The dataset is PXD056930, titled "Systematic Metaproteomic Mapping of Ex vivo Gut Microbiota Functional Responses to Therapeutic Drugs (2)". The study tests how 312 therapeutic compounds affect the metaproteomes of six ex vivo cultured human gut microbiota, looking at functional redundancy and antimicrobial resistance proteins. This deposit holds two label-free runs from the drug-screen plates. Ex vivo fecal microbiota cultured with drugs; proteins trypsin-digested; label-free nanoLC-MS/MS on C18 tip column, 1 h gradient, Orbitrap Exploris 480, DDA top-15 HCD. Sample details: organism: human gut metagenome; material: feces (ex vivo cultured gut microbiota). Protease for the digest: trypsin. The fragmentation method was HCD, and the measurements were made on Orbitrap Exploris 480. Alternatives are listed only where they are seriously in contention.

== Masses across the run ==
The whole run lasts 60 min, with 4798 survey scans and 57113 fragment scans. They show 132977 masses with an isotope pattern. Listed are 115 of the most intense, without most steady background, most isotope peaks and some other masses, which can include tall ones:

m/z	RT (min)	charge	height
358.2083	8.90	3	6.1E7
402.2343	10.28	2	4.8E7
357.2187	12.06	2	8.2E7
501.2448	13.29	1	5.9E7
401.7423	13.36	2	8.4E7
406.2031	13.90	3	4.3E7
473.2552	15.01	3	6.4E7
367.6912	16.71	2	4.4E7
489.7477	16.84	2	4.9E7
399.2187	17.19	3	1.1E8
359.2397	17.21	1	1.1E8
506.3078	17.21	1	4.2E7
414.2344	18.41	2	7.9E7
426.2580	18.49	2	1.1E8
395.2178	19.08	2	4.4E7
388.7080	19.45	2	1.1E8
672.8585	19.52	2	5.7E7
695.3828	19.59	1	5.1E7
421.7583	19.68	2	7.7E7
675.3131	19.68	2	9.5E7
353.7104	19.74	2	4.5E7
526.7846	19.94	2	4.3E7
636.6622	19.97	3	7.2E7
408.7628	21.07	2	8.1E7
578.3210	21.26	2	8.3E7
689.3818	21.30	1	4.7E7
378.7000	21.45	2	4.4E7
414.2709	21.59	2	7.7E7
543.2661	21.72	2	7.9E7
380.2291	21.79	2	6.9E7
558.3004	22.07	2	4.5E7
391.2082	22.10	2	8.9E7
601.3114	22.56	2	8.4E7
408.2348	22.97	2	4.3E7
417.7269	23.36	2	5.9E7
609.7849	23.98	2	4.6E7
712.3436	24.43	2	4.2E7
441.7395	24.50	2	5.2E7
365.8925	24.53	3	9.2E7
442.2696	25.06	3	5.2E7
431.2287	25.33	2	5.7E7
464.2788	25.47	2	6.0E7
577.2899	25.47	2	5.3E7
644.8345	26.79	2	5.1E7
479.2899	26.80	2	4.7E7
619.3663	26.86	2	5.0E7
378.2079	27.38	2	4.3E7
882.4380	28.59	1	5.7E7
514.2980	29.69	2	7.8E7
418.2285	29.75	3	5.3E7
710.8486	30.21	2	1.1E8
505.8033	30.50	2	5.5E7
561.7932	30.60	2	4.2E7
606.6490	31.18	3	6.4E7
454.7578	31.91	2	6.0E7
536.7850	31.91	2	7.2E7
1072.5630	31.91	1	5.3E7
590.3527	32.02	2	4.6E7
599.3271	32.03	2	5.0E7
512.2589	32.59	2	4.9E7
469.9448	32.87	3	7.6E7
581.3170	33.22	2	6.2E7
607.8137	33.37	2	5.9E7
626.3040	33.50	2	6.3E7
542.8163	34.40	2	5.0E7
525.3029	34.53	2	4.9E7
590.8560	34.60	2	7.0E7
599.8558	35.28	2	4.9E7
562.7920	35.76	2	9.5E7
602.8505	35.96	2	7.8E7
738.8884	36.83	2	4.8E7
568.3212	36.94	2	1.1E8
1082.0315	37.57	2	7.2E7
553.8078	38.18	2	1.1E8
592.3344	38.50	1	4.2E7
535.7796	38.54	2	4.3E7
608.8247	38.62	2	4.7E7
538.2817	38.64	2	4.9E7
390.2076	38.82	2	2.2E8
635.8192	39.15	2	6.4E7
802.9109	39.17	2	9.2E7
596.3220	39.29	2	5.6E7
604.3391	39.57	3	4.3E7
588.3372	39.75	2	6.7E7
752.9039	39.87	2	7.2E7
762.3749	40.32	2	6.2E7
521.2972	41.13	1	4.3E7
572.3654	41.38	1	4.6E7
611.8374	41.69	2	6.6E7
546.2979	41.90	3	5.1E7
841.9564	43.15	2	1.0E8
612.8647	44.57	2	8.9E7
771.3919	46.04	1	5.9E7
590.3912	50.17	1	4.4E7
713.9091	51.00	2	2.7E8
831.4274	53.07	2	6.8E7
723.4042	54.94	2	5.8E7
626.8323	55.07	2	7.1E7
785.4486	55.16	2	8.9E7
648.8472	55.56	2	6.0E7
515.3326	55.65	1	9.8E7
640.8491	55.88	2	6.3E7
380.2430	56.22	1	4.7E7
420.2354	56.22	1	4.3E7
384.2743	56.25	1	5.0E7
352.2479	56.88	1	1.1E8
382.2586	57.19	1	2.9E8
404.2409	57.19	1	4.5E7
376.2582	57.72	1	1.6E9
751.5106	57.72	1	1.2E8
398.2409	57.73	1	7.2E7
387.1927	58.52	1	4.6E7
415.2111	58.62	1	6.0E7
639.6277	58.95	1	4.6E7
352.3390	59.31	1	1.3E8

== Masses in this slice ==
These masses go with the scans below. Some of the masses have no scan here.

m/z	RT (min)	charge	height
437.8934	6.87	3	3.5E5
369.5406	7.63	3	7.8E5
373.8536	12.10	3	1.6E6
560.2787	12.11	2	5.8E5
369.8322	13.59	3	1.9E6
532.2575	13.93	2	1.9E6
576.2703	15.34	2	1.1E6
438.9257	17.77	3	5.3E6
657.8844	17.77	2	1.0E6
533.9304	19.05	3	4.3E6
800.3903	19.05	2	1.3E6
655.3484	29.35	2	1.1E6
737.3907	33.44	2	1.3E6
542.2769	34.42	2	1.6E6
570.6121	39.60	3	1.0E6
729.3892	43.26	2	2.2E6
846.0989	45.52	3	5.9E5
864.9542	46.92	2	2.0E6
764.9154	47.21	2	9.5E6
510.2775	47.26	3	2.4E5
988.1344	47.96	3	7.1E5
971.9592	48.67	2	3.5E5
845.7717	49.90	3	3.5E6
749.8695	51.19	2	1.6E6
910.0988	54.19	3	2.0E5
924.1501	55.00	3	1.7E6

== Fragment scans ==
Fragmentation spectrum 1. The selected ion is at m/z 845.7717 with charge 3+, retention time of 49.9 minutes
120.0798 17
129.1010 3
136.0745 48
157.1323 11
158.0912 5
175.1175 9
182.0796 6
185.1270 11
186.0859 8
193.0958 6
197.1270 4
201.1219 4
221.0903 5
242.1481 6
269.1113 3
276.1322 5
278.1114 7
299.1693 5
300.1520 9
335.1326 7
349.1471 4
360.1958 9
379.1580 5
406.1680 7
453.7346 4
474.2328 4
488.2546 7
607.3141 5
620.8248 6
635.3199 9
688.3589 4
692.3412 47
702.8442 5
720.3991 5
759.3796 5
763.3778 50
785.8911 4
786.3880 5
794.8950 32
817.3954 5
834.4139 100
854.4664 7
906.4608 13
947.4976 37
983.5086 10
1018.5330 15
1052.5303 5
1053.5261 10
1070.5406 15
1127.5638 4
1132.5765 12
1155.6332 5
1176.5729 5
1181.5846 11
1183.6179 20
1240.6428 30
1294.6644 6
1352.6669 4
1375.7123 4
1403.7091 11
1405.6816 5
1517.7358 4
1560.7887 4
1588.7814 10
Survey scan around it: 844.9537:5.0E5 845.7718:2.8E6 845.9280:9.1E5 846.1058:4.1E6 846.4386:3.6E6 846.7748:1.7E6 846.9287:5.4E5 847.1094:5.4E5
First choice: LADIGRVEESLGYNAIAAGFQGQR - near certain
Labelled peaks:
m/z 175.1175: y1
m/z 360.1958: y3
m/z 488.2546: y4
m/z 635.3199: y5
m/z 692.3412: y6
m/z 763.3778: y7
m/z 834.4139: y8
m/z 947.4976: y9
m/z 1018.5330: y10
m/z 1132.5765: y11
m/z 1352.6669: y13
m/z 185.1270: b2
m/z 300.1520: b3
m/z 854.4664: b8
m/z 983.5086: b9
m/z 1070.5406: b10
m/z 1183.6179: b11
m/z 1240.6428: b12
m/z 620.8248: b12 2+
m/z 1403.7091: b13
m/z 1517.7358: b14
m/z 759.3796: b14 2+
m/z 1588.7814: b15
m/z 794.8950: b15 2+
m/z 158.0912: y1-NH3
m/z 817.3954: y8-NH3
m/z 1052.5303: b10-H2O
m/z 785.8911: b15-H2O 2+
m/z 786.3880: b15-NH3 2+
m/z 157.1323: a2
m/z 1155.6332: a11
m/z 1375.7123: a13
m/z 1560.7887: a15
m/z 186.0859: int(NA)
m/z 193.0958: int(GY-CO)
m/z 201.1219: int(SL)
m/z 221.0903: int(GY)
m/z 276.1322: int(FQ)
m/z 278.1114: int(YN)
m/z 299.1693: int(NAI)
m/z 335.1326: int(GYN)
m/z 349.1471: int(YNA)
m/z 406.1680: int(GYNA)
m/z 120.0798: F immonium
m/z 136.0745: Y immonium

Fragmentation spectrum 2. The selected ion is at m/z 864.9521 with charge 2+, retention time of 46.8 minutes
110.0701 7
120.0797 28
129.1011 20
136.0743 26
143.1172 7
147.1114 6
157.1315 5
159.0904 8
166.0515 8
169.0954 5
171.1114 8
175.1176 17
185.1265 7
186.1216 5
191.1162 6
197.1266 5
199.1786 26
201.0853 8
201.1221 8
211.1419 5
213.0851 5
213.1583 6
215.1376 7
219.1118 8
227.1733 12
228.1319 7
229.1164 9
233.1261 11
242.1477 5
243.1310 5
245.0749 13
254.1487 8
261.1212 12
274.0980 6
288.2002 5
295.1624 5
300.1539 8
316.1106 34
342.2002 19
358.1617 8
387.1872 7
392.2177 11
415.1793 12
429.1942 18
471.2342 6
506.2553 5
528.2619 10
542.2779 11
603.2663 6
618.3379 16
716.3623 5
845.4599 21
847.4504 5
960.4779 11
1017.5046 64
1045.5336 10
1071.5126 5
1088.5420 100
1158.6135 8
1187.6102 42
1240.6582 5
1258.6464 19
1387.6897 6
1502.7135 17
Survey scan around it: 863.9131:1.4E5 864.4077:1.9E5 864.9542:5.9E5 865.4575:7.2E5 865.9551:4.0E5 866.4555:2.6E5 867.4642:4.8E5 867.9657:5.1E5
First choice: LLDEAVAGDNIGC[+57.0215]LLR - near certain
Labelled peaks:
m/z 175.1176: y1
m/z 288.2002: y2
m/z 618.3379: y5
m/z 845.4599: y7
m/z 960.4779: y8
m/z 1017.5046: y9
m/z 1088.5420: y10
m/z 1187.6102: y11
m/z 1258.6464: y12
m/z 1387.6897: y13
m/z 1502.7135: y14
m/z 227.1733: b2
m/z 342.2002: b3
m/z 542.2779: b5
m/z 1071.5126: y10-NH3
m/z 199.1786: a2
m/z 143.1172: int(AV-CO)
m/z 171.1114: int(AV)
m/z 201.0853: int(EA)
m/z 201.1221: int(LD-CO)
m/z 228.1319: int(NI)
m/z 229.1164: int(LD)
m/z 242.1477: int(AVA)
m/z 245.0749: int(DE)
m/z 300.1539: int(EAV)
m/z 316.1106: int(DEA)
m/z 415.1793: int(DEAV)
m/z 429.1942: int(LDEA)

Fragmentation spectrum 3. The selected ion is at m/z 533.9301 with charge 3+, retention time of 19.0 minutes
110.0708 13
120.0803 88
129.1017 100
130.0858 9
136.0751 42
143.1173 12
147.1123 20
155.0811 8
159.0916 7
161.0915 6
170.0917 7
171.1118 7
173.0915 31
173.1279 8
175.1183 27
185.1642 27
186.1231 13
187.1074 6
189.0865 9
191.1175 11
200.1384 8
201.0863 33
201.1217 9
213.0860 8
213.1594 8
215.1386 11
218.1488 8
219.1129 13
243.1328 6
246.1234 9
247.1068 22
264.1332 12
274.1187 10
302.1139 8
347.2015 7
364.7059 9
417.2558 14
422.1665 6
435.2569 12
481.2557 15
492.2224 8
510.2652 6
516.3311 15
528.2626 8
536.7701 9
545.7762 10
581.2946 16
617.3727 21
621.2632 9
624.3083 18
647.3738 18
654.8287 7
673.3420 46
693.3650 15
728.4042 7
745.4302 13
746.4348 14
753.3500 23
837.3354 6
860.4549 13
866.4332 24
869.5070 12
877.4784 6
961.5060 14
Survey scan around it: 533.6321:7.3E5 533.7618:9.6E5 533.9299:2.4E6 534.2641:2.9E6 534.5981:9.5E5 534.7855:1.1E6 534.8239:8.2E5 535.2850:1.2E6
First choice: QYFAETDQTVNKR - near certain
Labelled peaks:
m/z 175.1183: y1
m/z 417.2558: y3
m/z 617.3727: y5
m/z 745.4302: y6
m/z 860.4549: y7
m/z 961.5060: y8
m/z 481.2557: y8 2+
m/z 545.7762: y9 2+
m/z 581.2946: y10 2+
m/z 654.8287: y11 2+
m/z 728.4042: y6-NH3
m/z 364.7059: y6-NH3 2+
m/z 536.7701: y9-H2O 2+
m/z 274.1187: b2-H2O
m/z 422.1665: b3-NH3
m/z 492.2224: b4-H2O
m/z 621.2632: b5-H2O
m/z 837.3354: b7-H2O
m/z 264.1332: a2
m/z 120.0803: F immonium
m/z 136.0751: Y immonium

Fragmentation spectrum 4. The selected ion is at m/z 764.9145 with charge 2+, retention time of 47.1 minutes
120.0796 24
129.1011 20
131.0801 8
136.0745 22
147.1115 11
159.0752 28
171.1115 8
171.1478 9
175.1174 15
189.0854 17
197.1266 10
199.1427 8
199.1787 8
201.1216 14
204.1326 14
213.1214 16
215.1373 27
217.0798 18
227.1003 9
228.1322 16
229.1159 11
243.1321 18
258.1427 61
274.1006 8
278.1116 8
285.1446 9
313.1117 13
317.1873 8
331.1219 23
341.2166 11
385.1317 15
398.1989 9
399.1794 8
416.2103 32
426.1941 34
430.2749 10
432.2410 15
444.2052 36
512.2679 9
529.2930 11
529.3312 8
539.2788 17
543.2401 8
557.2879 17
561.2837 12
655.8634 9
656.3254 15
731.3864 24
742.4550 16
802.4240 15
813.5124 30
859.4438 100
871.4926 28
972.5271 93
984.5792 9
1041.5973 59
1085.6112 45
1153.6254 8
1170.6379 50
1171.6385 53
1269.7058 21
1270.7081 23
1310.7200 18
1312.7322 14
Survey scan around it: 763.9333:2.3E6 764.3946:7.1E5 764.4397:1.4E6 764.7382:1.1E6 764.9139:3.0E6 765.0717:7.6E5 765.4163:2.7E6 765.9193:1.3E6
First choice: SEGGLIIGAGLEDLGK - near certain
Labelled peaks:
m/z 147.1115: y1
m/z 204.1326: y2
m/z 432.2410: y4
m/z 561.2837: y5
m/z 731.3864: y7
m/z 802.4240: y8
m/z 859.4438: y9
m/z 972.5271: y10
m/z 1085.6112: y11
m/z 1312.7322: y14
m/z 217.0798: b2
m/z 274.1006: b3
m/z 331.1219: b4
m/z 444.2052: b5
m/z 557.2879: b6
m/z 129.1011: y1-H2O
m/z 313.1117: b4-H2O
m/z 426.1941: b5-H2O
m/z 539.2788: b6-H2O
m/z 189.0854: a2
m/z 416.2103: a5
m/z 529.2930: a6
m/z 228.1322: int(GGL)
m/z 341.2166: int(GGLI)

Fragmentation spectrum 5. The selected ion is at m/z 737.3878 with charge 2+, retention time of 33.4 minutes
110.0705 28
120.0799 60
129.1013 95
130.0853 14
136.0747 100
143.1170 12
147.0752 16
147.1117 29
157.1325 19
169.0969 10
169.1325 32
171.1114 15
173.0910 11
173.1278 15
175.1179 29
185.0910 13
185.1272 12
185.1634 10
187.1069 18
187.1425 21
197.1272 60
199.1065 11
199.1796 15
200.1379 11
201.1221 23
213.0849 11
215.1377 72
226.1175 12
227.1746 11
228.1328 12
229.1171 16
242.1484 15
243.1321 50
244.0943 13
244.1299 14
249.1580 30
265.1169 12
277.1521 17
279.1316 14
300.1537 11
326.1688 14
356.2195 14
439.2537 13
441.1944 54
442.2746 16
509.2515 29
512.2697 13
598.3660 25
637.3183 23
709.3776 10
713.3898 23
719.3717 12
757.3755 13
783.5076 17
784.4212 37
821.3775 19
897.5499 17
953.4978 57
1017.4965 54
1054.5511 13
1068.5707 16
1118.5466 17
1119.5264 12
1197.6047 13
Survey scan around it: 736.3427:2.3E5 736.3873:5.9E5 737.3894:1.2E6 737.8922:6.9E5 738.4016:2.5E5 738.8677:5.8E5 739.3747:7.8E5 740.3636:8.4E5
First choice: ELLTPVAM[+15.9949]EEGLR - toss-up
Labelled peaks:
m/z 175.1179: y1
m/z 821.3775: y7
m/z 1017.4965: y9
m/z 509.2515: y9 2+
m/z 1118.5466: y10
m/z 243.1321: b2
m/z 356.2195: b3
m/z 757.3755: y7-CH4SO
m/z 953.4978: y9-CH4SO
m/z 1054.5511: y10-CH4SO
m/z 439.2537: b4-H2O
m/z 215.1377: a2

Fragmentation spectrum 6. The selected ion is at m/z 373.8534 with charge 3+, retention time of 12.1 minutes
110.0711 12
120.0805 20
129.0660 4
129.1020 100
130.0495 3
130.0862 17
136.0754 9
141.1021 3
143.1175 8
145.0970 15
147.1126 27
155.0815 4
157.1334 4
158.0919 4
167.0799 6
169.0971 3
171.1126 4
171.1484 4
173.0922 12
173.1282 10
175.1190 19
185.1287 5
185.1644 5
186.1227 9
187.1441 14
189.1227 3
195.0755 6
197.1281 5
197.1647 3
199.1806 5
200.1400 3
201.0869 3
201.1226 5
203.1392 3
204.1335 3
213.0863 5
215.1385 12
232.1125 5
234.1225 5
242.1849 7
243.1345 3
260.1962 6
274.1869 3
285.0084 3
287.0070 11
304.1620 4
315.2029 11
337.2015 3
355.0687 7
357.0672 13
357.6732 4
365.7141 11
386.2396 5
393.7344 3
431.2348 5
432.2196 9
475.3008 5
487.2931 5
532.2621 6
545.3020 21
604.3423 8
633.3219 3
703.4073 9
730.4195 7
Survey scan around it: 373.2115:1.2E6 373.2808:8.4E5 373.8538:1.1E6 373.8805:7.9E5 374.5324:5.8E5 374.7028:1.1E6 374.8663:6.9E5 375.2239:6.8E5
First choice: EEMGKLQER - very likely
Labelled peaks:
m/z 175.1190: y1
m/z 304.1620: y2
m/z 432.2196: y3
m/z 545.3020: y4
m/z 337.2015: y5 2+
m/z 730.4195: y6
m/z 365.7141: y6 2+
m/z 431.2348: y7 2+
m/z 158.0919: y1-NH3

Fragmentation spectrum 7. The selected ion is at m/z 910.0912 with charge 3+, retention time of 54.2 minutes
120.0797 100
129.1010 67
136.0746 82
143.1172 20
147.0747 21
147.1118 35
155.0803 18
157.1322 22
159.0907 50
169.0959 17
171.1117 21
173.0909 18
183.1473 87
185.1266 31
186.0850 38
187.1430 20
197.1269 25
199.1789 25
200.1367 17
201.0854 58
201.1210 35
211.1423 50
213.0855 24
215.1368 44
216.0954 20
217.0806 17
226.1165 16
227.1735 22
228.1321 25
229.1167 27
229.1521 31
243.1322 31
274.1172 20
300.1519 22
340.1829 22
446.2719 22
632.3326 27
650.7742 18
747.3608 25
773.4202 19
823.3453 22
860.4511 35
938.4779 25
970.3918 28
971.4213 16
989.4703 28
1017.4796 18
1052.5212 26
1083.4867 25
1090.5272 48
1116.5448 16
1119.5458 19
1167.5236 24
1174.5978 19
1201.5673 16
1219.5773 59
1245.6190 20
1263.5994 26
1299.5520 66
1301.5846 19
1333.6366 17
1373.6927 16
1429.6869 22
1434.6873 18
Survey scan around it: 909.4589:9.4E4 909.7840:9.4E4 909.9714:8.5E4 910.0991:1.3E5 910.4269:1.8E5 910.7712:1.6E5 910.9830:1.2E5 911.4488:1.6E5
First choice: NNDVQHDFLTDPIETEIDGEWLK - near certain
Labelled peaks:
m/z 147.1118: y1
m/z 446.2719: y3
m/z 632.3326: y5
m/z 747.3608: y6
m/z 860.4511: y7
m/z 989.4703: y8
m/z 1090.5272: y9
m/z 1219.5773: y10
m/z 1429.6869: y12
m/z 970.3918: b8
m/z 1083.4867: b9
m/z 1299.5520: b11
m/z 129.1010: y1-H2O
m/z 1201.5673: y10-H2O
m/z 340.1829: int(PIE)
m/z 120.0797: F immonium
m/z 159.0907: W immonium

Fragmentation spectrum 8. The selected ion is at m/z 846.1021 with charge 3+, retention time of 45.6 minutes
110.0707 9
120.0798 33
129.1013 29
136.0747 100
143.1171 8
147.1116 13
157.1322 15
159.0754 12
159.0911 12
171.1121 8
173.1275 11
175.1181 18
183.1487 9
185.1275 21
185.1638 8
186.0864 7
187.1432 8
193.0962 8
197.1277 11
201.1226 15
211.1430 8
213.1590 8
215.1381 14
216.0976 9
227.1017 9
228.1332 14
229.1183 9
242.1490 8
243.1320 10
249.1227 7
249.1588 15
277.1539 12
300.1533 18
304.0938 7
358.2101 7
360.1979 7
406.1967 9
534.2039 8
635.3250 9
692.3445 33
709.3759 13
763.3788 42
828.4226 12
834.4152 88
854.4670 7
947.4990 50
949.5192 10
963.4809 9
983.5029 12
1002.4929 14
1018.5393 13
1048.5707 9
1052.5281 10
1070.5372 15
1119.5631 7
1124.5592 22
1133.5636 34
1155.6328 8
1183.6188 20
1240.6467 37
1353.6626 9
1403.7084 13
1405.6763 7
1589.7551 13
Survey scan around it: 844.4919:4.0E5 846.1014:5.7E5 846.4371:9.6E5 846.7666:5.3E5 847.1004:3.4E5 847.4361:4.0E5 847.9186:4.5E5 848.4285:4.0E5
Compared with scan 1, the neutral mass is about 0.99 Da heavier. The peaks in common include scan 1's y1, y3, y5, y6, y7, y8, y9 and y10. Moved by the same mass: that scan's b15 to 1589.7551, y11 to 1133.5636.
First choice: LADIGRVEESLGYN[+0.9840]AIAAGFQGQR - very likely
Labelled peaks:
m/z 175.1181: y1
m/z 360.1979: y3
m/z 635.3250: y5
m/z 692.3445: y6
m/z 763.3788: y7
m/z 834.4152: y8
m/z 947.4990: y9
m/z 1018.5393: y10
m/z 1133.5636: y11
m/z 185.1275: b2
m/z 300.1533: b3
m/z 854.4670: b8
m/z 983.5029: b9
m/z 1070.5372: b10
m/z 1183.6188: b11
m/z 1240.6467: b12
m/z 1403.7084: b13
m/z 1589.7551: b15
m/z 1052.5281: b10-H2O
m/z 157.1322: a2
m/z 1155.6328: a11
m/z 143.1171: int(IG-CO)
m/z 171.1121: int(IG)
m/z 173.1275: int(SL-CO)
m/z 186.0864: int(QG)
m/z 201.1226: int(SL)
m/z 229.1183: int(DI)
m/z 120.0798: F immonium
m/z 136.0747: Y immonium

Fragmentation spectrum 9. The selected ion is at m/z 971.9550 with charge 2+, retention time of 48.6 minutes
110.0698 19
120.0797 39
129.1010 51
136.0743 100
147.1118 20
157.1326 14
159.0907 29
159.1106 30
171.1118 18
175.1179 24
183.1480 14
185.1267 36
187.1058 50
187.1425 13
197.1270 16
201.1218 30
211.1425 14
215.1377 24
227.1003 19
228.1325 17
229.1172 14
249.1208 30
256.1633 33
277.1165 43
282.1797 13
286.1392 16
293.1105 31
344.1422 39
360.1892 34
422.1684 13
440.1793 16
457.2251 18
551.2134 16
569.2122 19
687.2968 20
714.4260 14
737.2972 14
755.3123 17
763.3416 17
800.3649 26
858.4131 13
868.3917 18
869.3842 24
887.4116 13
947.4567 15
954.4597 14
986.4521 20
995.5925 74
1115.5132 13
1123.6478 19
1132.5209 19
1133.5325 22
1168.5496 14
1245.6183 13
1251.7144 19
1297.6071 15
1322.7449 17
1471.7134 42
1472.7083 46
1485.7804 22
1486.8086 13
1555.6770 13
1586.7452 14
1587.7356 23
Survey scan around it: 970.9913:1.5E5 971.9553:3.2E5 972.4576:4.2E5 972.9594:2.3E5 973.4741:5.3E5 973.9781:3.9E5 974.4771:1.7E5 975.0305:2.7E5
First choice: EFYEWLKDGQEEISVA - toss-up
Labelled peaks:
m/z 277.1165: b2
m/z 440.1793: b3
m/z 755.3123: b5
m/z 868.3917: b6
m/z 1168.5496: b9
m/z 171.1118: y2-H2O
m/z 422.1684: b3-H2O
m/z 551.2134: b4-H2O
m/z 737.2972: b5-H2O
m/z 869.3842: b14-NH3 2+
m/z 249.1208: a2
m/z 120.0797: F immonium
m/z 136.0743: Y immonium
m/z 159.0907: W immonium

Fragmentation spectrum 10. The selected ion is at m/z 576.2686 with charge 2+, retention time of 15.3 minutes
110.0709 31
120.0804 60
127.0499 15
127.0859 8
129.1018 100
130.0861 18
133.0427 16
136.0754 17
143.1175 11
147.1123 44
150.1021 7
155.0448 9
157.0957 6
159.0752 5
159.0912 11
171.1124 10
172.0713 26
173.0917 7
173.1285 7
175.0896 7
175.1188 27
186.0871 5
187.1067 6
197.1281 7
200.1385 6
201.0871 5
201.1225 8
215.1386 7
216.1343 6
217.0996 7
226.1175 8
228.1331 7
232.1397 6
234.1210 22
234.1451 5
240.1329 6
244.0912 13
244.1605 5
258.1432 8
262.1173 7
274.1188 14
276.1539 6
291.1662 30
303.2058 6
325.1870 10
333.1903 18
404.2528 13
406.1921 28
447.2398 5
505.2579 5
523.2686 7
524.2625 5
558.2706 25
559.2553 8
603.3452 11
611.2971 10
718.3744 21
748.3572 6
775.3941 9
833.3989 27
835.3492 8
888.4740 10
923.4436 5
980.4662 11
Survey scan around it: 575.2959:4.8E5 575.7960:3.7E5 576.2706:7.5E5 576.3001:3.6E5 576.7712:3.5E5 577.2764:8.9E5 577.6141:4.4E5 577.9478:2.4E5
First choice: GNFDDAQTGVK - near certain
Labelled peaks:
m/z 147.1123: y1
m/z 303.2058: y3
m/z 404.2528: y4
m/z 603.3452: y6
m/z 718.3744: y7
m/z 833.3989: y8
m/z 980.4662: y9
m/z 172.0713: b2
m/z 129.1018: y1-H2O
m/z 130.0861: y1-NH3
m/z 258.1432: y5-NH3 2+
m/z 155.0448: b2-NH3
m/z 120.0804: F immonium

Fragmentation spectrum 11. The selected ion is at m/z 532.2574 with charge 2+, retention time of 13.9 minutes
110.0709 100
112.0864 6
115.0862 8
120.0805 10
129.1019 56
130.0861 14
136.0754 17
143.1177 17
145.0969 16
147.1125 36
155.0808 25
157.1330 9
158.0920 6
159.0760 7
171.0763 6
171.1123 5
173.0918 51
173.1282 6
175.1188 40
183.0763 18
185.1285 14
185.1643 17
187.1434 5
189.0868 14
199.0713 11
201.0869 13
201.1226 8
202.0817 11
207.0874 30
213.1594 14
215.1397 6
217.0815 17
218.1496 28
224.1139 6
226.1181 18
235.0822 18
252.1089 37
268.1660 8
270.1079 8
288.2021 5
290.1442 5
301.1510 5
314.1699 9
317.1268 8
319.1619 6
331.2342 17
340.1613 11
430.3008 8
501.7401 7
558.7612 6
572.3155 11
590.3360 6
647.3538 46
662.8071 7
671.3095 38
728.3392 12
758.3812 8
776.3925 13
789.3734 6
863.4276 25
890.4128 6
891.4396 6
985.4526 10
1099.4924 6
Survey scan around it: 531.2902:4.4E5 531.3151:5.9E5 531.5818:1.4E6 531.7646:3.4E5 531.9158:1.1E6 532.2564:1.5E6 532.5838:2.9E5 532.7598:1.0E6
First choice: EASEGC[+57.0215]VLAK - near certain
Labelled peaks:
m/z 147.1125: y1
m/z 218.1496: y2
m/z 331.2342: y3
m/z 430.3008: y4
m/z 590.3360: y5
m/z 647.3538: y6
m/z 776.3925: y7
m/z 863.4276: y8
m/z 201.0869: b2
m/z 129.1019: y1-H2O
m/z 130.0861: y1-NH3
m/z 201.1226: y2-NH3
m/z 758.3812: y7-H2O
m/z 183.0763: b2-H2O
m/z 270.1079: b3-H2O
m/z 173.0918: a2
m/z 317.1268: int(GC[+57.0215]V)

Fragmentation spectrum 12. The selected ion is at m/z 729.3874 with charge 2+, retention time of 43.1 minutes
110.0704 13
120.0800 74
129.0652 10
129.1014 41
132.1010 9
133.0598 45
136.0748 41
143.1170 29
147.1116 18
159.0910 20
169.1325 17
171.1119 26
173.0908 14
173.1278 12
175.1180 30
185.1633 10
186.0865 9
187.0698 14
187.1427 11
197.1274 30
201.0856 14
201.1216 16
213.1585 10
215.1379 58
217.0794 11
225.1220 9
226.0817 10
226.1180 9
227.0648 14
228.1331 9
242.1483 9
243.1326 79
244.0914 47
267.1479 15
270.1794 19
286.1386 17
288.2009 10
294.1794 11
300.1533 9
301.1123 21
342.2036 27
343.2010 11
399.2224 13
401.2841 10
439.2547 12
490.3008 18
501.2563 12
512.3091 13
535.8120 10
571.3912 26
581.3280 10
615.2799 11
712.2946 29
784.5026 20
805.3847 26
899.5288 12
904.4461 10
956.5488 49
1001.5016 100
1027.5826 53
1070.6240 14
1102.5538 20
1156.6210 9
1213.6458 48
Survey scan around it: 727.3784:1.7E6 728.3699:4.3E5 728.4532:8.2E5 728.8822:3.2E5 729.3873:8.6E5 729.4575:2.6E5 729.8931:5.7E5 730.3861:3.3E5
First choice: ELLTPVAMEEGLR - near certain
Labelled peaks:
m/z 175.1180: y1
m/z 288.2009: y2
m/z 805.3847: y7
m/z 904.4461: y8
m/z 1001.5016: y9
m/z 501.2563: y9 2+
m/z 1102.5538: y10
m/z 243.1326: b2
m/z 225.1220: b2-H2O
m/z 439.2547: b4-H2O
m/z 215.1379: a2
m/z 300.1533: int(EGL)

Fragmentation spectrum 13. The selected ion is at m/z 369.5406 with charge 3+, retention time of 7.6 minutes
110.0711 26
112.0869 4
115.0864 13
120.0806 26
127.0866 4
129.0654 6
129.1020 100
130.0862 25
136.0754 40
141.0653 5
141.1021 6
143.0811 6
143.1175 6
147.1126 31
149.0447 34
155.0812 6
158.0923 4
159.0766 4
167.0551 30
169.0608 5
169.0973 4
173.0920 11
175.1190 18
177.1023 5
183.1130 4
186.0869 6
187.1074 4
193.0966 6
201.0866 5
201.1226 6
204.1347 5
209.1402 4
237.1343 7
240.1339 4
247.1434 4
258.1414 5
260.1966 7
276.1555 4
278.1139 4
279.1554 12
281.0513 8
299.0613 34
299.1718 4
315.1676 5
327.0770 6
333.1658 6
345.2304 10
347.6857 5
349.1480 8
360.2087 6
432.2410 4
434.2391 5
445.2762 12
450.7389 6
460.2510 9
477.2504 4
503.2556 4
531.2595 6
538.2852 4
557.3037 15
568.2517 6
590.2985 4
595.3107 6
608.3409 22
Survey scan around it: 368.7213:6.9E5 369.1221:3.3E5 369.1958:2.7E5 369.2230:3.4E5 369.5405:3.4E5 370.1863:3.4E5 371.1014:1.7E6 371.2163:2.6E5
First choice: GQKVHPN[+0.9840]GIR - very likely
Labelled peaks:
m/z 175.1190: y1
m/z 460.2510: y4
m/z 557.3037: y5
m/z 279.1554: y5 2+
m/z 347.6857: y6 2+
m/z 186.0869: b2
m/z 169.0608: b2-NH3
m/z 158.0923: a2
m/z 110.0711: H immonium
m/z 112.0869: R-NH3 immonium

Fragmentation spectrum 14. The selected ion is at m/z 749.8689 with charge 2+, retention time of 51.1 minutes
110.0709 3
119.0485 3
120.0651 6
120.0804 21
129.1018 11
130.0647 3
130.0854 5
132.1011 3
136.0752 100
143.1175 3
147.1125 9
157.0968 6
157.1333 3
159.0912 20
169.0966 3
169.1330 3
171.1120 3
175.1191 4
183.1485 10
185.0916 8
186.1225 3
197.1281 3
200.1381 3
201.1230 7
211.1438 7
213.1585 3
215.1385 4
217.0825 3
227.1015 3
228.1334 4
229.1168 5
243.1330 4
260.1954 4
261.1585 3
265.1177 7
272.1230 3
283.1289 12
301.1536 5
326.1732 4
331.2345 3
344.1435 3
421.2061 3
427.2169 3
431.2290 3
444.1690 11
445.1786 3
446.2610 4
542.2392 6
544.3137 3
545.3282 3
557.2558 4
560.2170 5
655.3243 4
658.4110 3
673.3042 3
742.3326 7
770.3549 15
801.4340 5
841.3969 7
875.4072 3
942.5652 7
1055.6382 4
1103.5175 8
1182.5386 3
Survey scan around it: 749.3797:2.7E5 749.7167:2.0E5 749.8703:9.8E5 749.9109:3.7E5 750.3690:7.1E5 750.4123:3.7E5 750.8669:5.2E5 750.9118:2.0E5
First choice: LGYPITDDLDIYT - very likely
Labelled peaks:
m/z 120.0651: y1
m/z 283.1289: y2
m/z 171.1120: b2
m/z 431.2290: b4
m/z 544.3137: b5
m/z 875.4072: b8
m/z 1103.5175: b10
m/z 265.1177: y2-H2O
m/z 143.1175: a2
m/z 344.1435: int(DDL)
m/z 427.2169: int(PITD)
m/z 655.3243: int(PITDDL)
m/z 136.0752: Y immonium

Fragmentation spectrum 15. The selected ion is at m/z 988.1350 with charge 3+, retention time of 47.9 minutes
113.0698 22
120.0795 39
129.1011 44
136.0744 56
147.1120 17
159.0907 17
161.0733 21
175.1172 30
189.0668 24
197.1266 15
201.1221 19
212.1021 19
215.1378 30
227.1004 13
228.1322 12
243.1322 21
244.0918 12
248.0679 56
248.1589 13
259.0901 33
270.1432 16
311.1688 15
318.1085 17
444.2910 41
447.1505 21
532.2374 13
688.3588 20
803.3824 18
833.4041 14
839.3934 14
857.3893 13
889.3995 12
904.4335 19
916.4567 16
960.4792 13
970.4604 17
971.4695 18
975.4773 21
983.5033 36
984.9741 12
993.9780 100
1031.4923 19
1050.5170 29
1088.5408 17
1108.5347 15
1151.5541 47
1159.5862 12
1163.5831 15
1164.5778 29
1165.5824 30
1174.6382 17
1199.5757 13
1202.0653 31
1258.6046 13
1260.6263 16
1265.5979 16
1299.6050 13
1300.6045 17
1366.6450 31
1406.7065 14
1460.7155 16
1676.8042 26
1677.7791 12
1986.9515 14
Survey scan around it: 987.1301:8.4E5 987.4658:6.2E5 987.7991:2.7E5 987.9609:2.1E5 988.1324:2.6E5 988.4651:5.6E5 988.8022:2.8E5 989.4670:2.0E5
First choice: GMEELTSDIPNVSEEATKDLDEN[+0.9840]GIVR - near certain
Labelled peaks:
m/z 175.1172: y1
m/z 444.2910: y4
m/z 688.3588: y6
m/z 803.3824: y7
m/z 916.4567: y8
m/z 1031.4923: y9
m/z 1159.5862: y10
m/z 1260.6263: y11
m/z 1460.7155: y13
m/z 1676.8042: y15
m/z 1986.9515: y18
m/z 993.9780: y18 2+
m/z 1050.5170: y19 2+
m/z 1151.5541: y21 2+
m/z 1202.0653: y22 2+
m/z 1258.6046: y23 2+
m/z 189.0668: b2
m/z 318.1085: b3
m/z 447.1505: b4
m/z 984.9741: y18-H2O 2+
m/z 161.0733: a2
m/z 311.1688: int(PNV)

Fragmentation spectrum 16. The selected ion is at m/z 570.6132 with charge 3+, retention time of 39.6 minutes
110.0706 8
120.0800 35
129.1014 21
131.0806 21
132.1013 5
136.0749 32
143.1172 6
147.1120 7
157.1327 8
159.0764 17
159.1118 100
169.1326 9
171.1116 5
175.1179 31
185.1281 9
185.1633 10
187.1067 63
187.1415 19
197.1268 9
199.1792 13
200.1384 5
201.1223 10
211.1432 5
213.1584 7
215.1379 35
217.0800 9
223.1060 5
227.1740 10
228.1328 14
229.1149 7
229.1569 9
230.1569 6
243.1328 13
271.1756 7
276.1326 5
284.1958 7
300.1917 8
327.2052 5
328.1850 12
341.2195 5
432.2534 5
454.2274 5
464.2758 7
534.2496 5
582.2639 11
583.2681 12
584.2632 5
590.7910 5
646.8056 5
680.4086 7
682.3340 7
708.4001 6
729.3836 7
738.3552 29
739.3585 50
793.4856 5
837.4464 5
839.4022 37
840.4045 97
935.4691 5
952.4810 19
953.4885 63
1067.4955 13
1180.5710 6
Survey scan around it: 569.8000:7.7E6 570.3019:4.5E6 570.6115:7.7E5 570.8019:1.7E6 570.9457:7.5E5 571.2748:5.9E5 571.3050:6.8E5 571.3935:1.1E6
First choice: SALEELDDEYLKER - near certain
Labelled peaks:
m/z 175.1179: y1
m/z 432.2534: y3
m/z 708.4001: y5
m/z 837.4464: y6
m/z 952.4810: y7
m/z 1067.4955: y8
m/z 534.2496: y8 2+
m/z 1180.5710: y9
m/z 590.7910: y9 2+
m/z 159.0764: b2
m/z 646.8056: y10-NH3 2+
m/z 131.0806: a2
m/z 136.0749: Y immonium

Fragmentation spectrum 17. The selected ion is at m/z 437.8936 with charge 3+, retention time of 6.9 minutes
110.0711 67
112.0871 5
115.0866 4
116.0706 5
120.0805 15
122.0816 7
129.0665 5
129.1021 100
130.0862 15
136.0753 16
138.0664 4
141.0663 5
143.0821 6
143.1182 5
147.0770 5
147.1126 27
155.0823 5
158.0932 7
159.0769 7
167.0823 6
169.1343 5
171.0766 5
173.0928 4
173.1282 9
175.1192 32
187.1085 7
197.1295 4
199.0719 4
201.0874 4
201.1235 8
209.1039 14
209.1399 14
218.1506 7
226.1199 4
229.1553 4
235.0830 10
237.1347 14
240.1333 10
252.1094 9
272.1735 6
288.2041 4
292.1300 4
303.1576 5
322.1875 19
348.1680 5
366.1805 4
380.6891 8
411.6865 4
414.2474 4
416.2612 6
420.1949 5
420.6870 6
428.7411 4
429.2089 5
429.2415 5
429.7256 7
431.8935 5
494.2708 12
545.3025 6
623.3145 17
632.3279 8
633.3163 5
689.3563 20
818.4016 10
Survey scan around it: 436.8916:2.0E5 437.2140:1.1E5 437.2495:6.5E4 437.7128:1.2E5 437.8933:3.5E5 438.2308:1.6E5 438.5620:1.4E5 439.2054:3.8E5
First choice: HVEKEGSEQLR - near certain
Labelled peaks:
m/z 175.1192: y1
m/z 288.2041: y2
m/z 416.2612: y3
m/z 545.3025: y4
m/z 632.3279: y5
m/z 689.3563: y6
m/z 818.4016: y7
m/z 237.1347: b2
m/z 366.1805: b3
m/z 494.2708: b4
m/z 623.3145: b5
m/z 158.0932: y1-NH3
m/z 348.1680: b3-H2O
m/z 303.1576: b5-H2O 2+
m/z 209.1399: a2
m/z 431.8935: parent-H2O 3+
m/z 110.0711: H immonium
m/z 112.0871: R-NH3 immonium

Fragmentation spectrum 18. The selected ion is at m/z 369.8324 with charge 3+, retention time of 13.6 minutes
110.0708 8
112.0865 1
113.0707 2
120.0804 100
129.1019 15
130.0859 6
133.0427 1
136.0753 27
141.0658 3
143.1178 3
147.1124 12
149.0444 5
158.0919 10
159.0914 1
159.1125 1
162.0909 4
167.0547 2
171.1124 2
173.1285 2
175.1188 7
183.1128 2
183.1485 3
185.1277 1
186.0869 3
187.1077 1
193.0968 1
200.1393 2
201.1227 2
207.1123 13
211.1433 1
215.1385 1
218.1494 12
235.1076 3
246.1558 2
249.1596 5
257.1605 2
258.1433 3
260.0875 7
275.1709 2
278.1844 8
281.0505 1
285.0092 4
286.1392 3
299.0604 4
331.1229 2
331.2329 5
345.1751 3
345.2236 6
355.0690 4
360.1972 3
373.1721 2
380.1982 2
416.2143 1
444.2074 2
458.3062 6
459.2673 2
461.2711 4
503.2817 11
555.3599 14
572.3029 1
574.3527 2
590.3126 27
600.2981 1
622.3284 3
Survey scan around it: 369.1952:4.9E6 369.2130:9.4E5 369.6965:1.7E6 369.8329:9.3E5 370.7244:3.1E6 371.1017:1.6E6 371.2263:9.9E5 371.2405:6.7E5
First choice: C[+57.0215]GMHYVNAR - near certain
Labelled peaks:
m/z 175.1188: y1
m/z 246.1558: y2
m/z 360.1972: y3
m/z 459.2673: y4
m/z 622.3284: y5
m/z 380.1982: y6 2+
m/z 158.0919: y1-NH3
m/z 133.0427: a1
m/z 110.0708: H immonium
m/z 112.0865: R-NH3 immonium
m/z 136.0753: Y immonium

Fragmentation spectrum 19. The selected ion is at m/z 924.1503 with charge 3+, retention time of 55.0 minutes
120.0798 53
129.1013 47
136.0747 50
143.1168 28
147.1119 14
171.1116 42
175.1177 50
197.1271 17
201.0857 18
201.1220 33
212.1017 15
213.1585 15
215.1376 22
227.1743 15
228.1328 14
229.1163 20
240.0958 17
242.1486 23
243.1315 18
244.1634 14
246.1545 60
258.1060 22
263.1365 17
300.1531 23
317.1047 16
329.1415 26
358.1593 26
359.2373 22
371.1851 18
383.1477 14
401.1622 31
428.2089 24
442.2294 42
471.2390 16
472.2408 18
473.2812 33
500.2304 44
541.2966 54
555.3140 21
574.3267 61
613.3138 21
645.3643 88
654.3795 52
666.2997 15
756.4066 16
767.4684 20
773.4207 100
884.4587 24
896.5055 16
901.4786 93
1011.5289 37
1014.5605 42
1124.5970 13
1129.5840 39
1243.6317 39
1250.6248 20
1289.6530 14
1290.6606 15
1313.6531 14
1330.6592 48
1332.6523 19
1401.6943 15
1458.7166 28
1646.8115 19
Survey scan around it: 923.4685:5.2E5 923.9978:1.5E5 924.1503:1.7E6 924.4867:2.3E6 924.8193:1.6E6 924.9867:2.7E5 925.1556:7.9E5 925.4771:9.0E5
First choice: VAEQLILEDISTGASNDLQQATNIAR - near certain
Labelled peaks:
m/z 175.1177: y1
m/z 246.1545: y2
m/z 359.2373: y3
m/z 473.2812: y4
m/z 574.3267: y5
m/z 645.3643: y6
m/z 773.4207: y7
m/z 901.4786: y8
m/z 1014.5605: y9
m/z 1129.5840: y10
m/z 1243.6317: y11
m/z 1330.6592: y12
m/z 1401.6943: y13
m/z 1458.7166: y14
m/z 1646.8115: y16
m/z 171.1116: b2
m/z 300.1531: b3
m/z 428.2089: b4
m/z 541.2966: b5
m/z 654.3795: b6
m/z 767.4684: b7
m/z 896.5055: b8
m/z 1011.5289: b9
m/z 884.4587: y8-NH3
m/z 613.3138: y11-H2O 2+
m/z 143.1168: a2
m/z 201.0857: int(AE)
m/z 201.1220: int(IS)
m/z 215.1376: int(LE-CO)
m/z 227.1743: int(LI)
m/z 228.1328: int(NI)
m/z 229.1163: int(DI)
m/z 240.0958: int(EQ-H2O)
m/z 242.1486: int(QL)
m/z 243.1315: int(LE)
m/z 258.1060: int(EQ)
m/z 317.1047: int(SND)
m/z 329.1415: int(AEQ)
m/z 358.1593: int(LED)
m/z 442.2294: int(AEQL)
m/z 471.2390: int(ILED)

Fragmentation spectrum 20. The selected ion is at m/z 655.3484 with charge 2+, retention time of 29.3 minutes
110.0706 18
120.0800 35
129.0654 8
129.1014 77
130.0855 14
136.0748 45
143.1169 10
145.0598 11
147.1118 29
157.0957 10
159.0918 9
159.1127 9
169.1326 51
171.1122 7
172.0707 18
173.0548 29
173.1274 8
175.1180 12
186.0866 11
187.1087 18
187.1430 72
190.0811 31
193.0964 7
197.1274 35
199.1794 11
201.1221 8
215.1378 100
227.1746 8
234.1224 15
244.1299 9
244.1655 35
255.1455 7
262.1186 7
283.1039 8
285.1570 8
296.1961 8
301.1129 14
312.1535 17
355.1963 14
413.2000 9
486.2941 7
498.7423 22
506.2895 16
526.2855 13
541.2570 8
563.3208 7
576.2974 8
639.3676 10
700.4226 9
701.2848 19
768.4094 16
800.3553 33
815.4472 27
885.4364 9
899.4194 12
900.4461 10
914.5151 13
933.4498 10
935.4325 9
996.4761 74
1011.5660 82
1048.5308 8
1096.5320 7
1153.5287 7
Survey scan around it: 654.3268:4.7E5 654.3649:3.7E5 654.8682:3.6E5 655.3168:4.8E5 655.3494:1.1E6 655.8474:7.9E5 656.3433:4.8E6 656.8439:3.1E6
First choice: TLVPVVC[+57.0215]GSSYK - near certain
Labelled peaks:
m/z 147.1118: y1
m/z 541.2570: y5
m/z 701.2848: y6
m/z 800.3553: y7
m/z 899.4194: y8
m/z 996.4761: y9
m/z 498.7423: y9 2+
m/z 215.1378: b2
m/z 129.1014: y1-H2O
m/z 130.0855: y1-NH3
m/z 197.1274: b2-H2O
m/z 296.1961: b3-H2O
m/z 187.1430: a2
m/z 136.0748: Y immonium

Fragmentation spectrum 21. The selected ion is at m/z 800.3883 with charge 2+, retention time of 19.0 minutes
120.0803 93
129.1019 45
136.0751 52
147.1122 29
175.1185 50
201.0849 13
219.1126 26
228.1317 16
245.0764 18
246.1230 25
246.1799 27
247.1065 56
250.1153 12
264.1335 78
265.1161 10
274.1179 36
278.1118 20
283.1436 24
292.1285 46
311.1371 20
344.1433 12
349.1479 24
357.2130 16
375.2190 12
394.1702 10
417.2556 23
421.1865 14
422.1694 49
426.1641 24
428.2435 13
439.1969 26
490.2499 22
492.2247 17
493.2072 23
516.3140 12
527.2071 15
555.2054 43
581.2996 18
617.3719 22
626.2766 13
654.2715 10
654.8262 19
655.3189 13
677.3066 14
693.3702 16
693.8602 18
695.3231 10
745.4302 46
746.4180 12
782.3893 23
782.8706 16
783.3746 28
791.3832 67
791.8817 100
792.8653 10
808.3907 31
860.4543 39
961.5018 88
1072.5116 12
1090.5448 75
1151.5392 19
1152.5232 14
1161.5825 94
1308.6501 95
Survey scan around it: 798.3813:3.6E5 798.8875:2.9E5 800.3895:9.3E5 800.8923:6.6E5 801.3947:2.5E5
The same neutral mass as scan 3, in a different charge state and at about the same time. Shared peaks include that scan's y1, y3, y5, y6, y7, y8, y10 2+ and y11 2+.
First choice: QYFAETDQTVNKR - near certain
Labelled peaks:
m/z 175.1185: y1
m/z 417.2556: y3
m/z 617.3719: y5
m/z 745.4302: y6
m/z 860.4543: y7
m/z 961.5018: y8
m/z 1090.5448: y9
m/z 1161.5825: y10
m/z 581.2996: y10 2+
m/z 1308.6501: y11
m/z 654.8262: y11 2+
m/z 292.1285: b2
m/z 439.1969: b3
m/z 274.1179: b2-H2O
m/z 421.1865: b3-H2O
m/z 422.1694: b3-NH3
m/z 492.2247: b4-H2O
m/z 493.2072: b4-NH3
m/z 264.1335: a2
m/z 791.3832: parent-H2O 2+
m/z 791.8817: parent-NH3 2+
m/z 201.0849: int(AE)
m/z 219.1126: int(FA)
m/z 283.1436: int(YF-CO)
m/z 311.1371: int(YF)
m/z 120.0803: F immonium
m/z 136.0751: Y immonium

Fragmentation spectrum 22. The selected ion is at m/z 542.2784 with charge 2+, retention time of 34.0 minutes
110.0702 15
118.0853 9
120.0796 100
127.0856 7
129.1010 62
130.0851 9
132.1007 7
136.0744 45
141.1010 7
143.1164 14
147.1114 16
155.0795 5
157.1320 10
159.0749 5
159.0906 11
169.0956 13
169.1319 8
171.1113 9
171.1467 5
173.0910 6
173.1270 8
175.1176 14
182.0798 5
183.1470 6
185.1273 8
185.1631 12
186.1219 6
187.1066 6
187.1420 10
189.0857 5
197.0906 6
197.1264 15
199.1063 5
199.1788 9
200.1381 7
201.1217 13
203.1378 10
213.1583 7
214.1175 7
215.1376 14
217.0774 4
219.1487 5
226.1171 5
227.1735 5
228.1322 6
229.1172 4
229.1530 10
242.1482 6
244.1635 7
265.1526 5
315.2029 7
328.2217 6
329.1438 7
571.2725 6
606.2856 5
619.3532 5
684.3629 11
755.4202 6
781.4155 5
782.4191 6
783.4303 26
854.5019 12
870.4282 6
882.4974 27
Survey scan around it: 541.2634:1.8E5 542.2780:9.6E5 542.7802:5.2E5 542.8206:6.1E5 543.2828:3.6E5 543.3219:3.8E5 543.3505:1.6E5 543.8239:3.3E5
First choice: VNDTKFNFV - toss-up
Labelled peaks:
m/z 118.0853: y1
m/z 265.1526: y2
m/z 870.4282: y7
m/z 214.1175: b2
m/z 329.1438: b3
m/z 197.0906: b2-NH3
m/z 186.1219: a2
m/z 120.0796: F immonium

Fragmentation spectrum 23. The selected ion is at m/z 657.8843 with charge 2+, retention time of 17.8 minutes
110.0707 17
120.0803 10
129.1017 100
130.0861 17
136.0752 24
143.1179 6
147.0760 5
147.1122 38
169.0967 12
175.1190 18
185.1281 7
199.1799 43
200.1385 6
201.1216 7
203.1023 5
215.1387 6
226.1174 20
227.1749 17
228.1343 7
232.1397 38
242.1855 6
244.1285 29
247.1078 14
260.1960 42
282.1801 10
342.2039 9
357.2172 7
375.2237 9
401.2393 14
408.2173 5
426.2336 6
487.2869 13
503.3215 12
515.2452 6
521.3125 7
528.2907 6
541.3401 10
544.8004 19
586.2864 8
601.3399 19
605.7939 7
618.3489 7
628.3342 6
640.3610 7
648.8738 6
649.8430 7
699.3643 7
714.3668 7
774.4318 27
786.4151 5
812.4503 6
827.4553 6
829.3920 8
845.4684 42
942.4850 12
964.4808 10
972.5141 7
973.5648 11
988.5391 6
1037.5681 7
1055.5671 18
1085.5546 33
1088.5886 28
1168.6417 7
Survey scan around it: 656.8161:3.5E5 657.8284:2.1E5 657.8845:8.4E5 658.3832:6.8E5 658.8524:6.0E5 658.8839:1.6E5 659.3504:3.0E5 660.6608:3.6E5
First choice: ILDKAGVDKDLK - near certain
Labelled peaks:
m/z 147.1122: y1
m/z 260.1960: y2
m/z 375.2237: y3
m/z 503.3215: y4
m/z 618.3489: y5
m/z 774.4318: y7
m/z 845.4684: y8
m/z 973.5648: y9
m/z 487.2869: y9 2+
m/z 1088.5886: y10
m/z 544.8004: y10 2+
m/z 601.3399: y11 2+
m/z 227.1749: b2
m/z 342.2039: b3
m/z 541.3401: b5
m/z 812.4503: b8
m/z 1055.5671: b10
m/z 528.2907: b10 2+
m/z 1168.6417: b11
m/z 129.1017: y1-H2O
m/z 130.0861: y1-NH3
m/z 242.1855: y2-H2O
m/z 357.2172: y3-H2O
m/z 827.4553: y8-H2O
m/z 1037.5681: b10-H2O
m/z 199.1799: a2
m/z 648.8738: parent-H2O 2+
m/z 200.1385: int(KA)
m/z 228.1343: int(AGV)
m/z 244.1285: int(DK)

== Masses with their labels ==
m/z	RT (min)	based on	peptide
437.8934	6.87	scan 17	HVEKEGSEQLR
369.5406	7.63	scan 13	GQKVHPN[+0.9840]GIR
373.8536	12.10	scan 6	EEMGKLQER
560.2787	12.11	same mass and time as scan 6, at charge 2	EEMGKLQER
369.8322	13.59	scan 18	C[+57.0215]GMHYVNAR
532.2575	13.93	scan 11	EASEGC[+57.0215]VLAK
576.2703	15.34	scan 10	GNFDDAQTGVK
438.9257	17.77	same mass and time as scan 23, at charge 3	ILDKAGVDKDLK
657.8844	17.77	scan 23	ILDKAGVDKDLK
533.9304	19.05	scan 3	QYFAETDQTVNKR
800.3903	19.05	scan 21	QYFAETDQTVNKR
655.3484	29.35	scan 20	TLVPVVC[+57.0215]GSSYK
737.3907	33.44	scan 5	ELLTPVAM[+15.9949]EEGLR (uncertain)
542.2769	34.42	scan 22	VNDTKFNFV (only a guess)
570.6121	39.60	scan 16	SALEELDDEYLKER
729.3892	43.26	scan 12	ELLTPVAMEEGLR
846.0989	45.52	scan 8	LADIGRVEESLGYN[+0.9840]AIAAGFQGQR
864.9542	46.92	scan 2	LLDEAVAGDNIGC[+57.0215]LLR
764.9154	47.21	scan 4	SEGGLIIGAGLEDLGK
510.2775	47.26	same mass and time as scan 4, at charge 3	SEGGLIIGAGLEDLGK
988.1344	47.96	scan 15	GMEELTSDIPNVSEEATKDLDEN[+0.9840]GIVR
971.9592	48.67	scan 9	EFYEWLKDGQEEISVA (only a guess)
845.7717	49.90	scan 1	LADIGRVEESLGYNAIAAGFQGQR
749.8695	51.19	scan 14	LGYPITDDLDIYT
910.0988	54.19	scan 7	NNDVQHDFLTDPIETEIDGEWLK
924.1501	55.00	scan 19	VAEQLILEDISTGASNDLQQATNIAR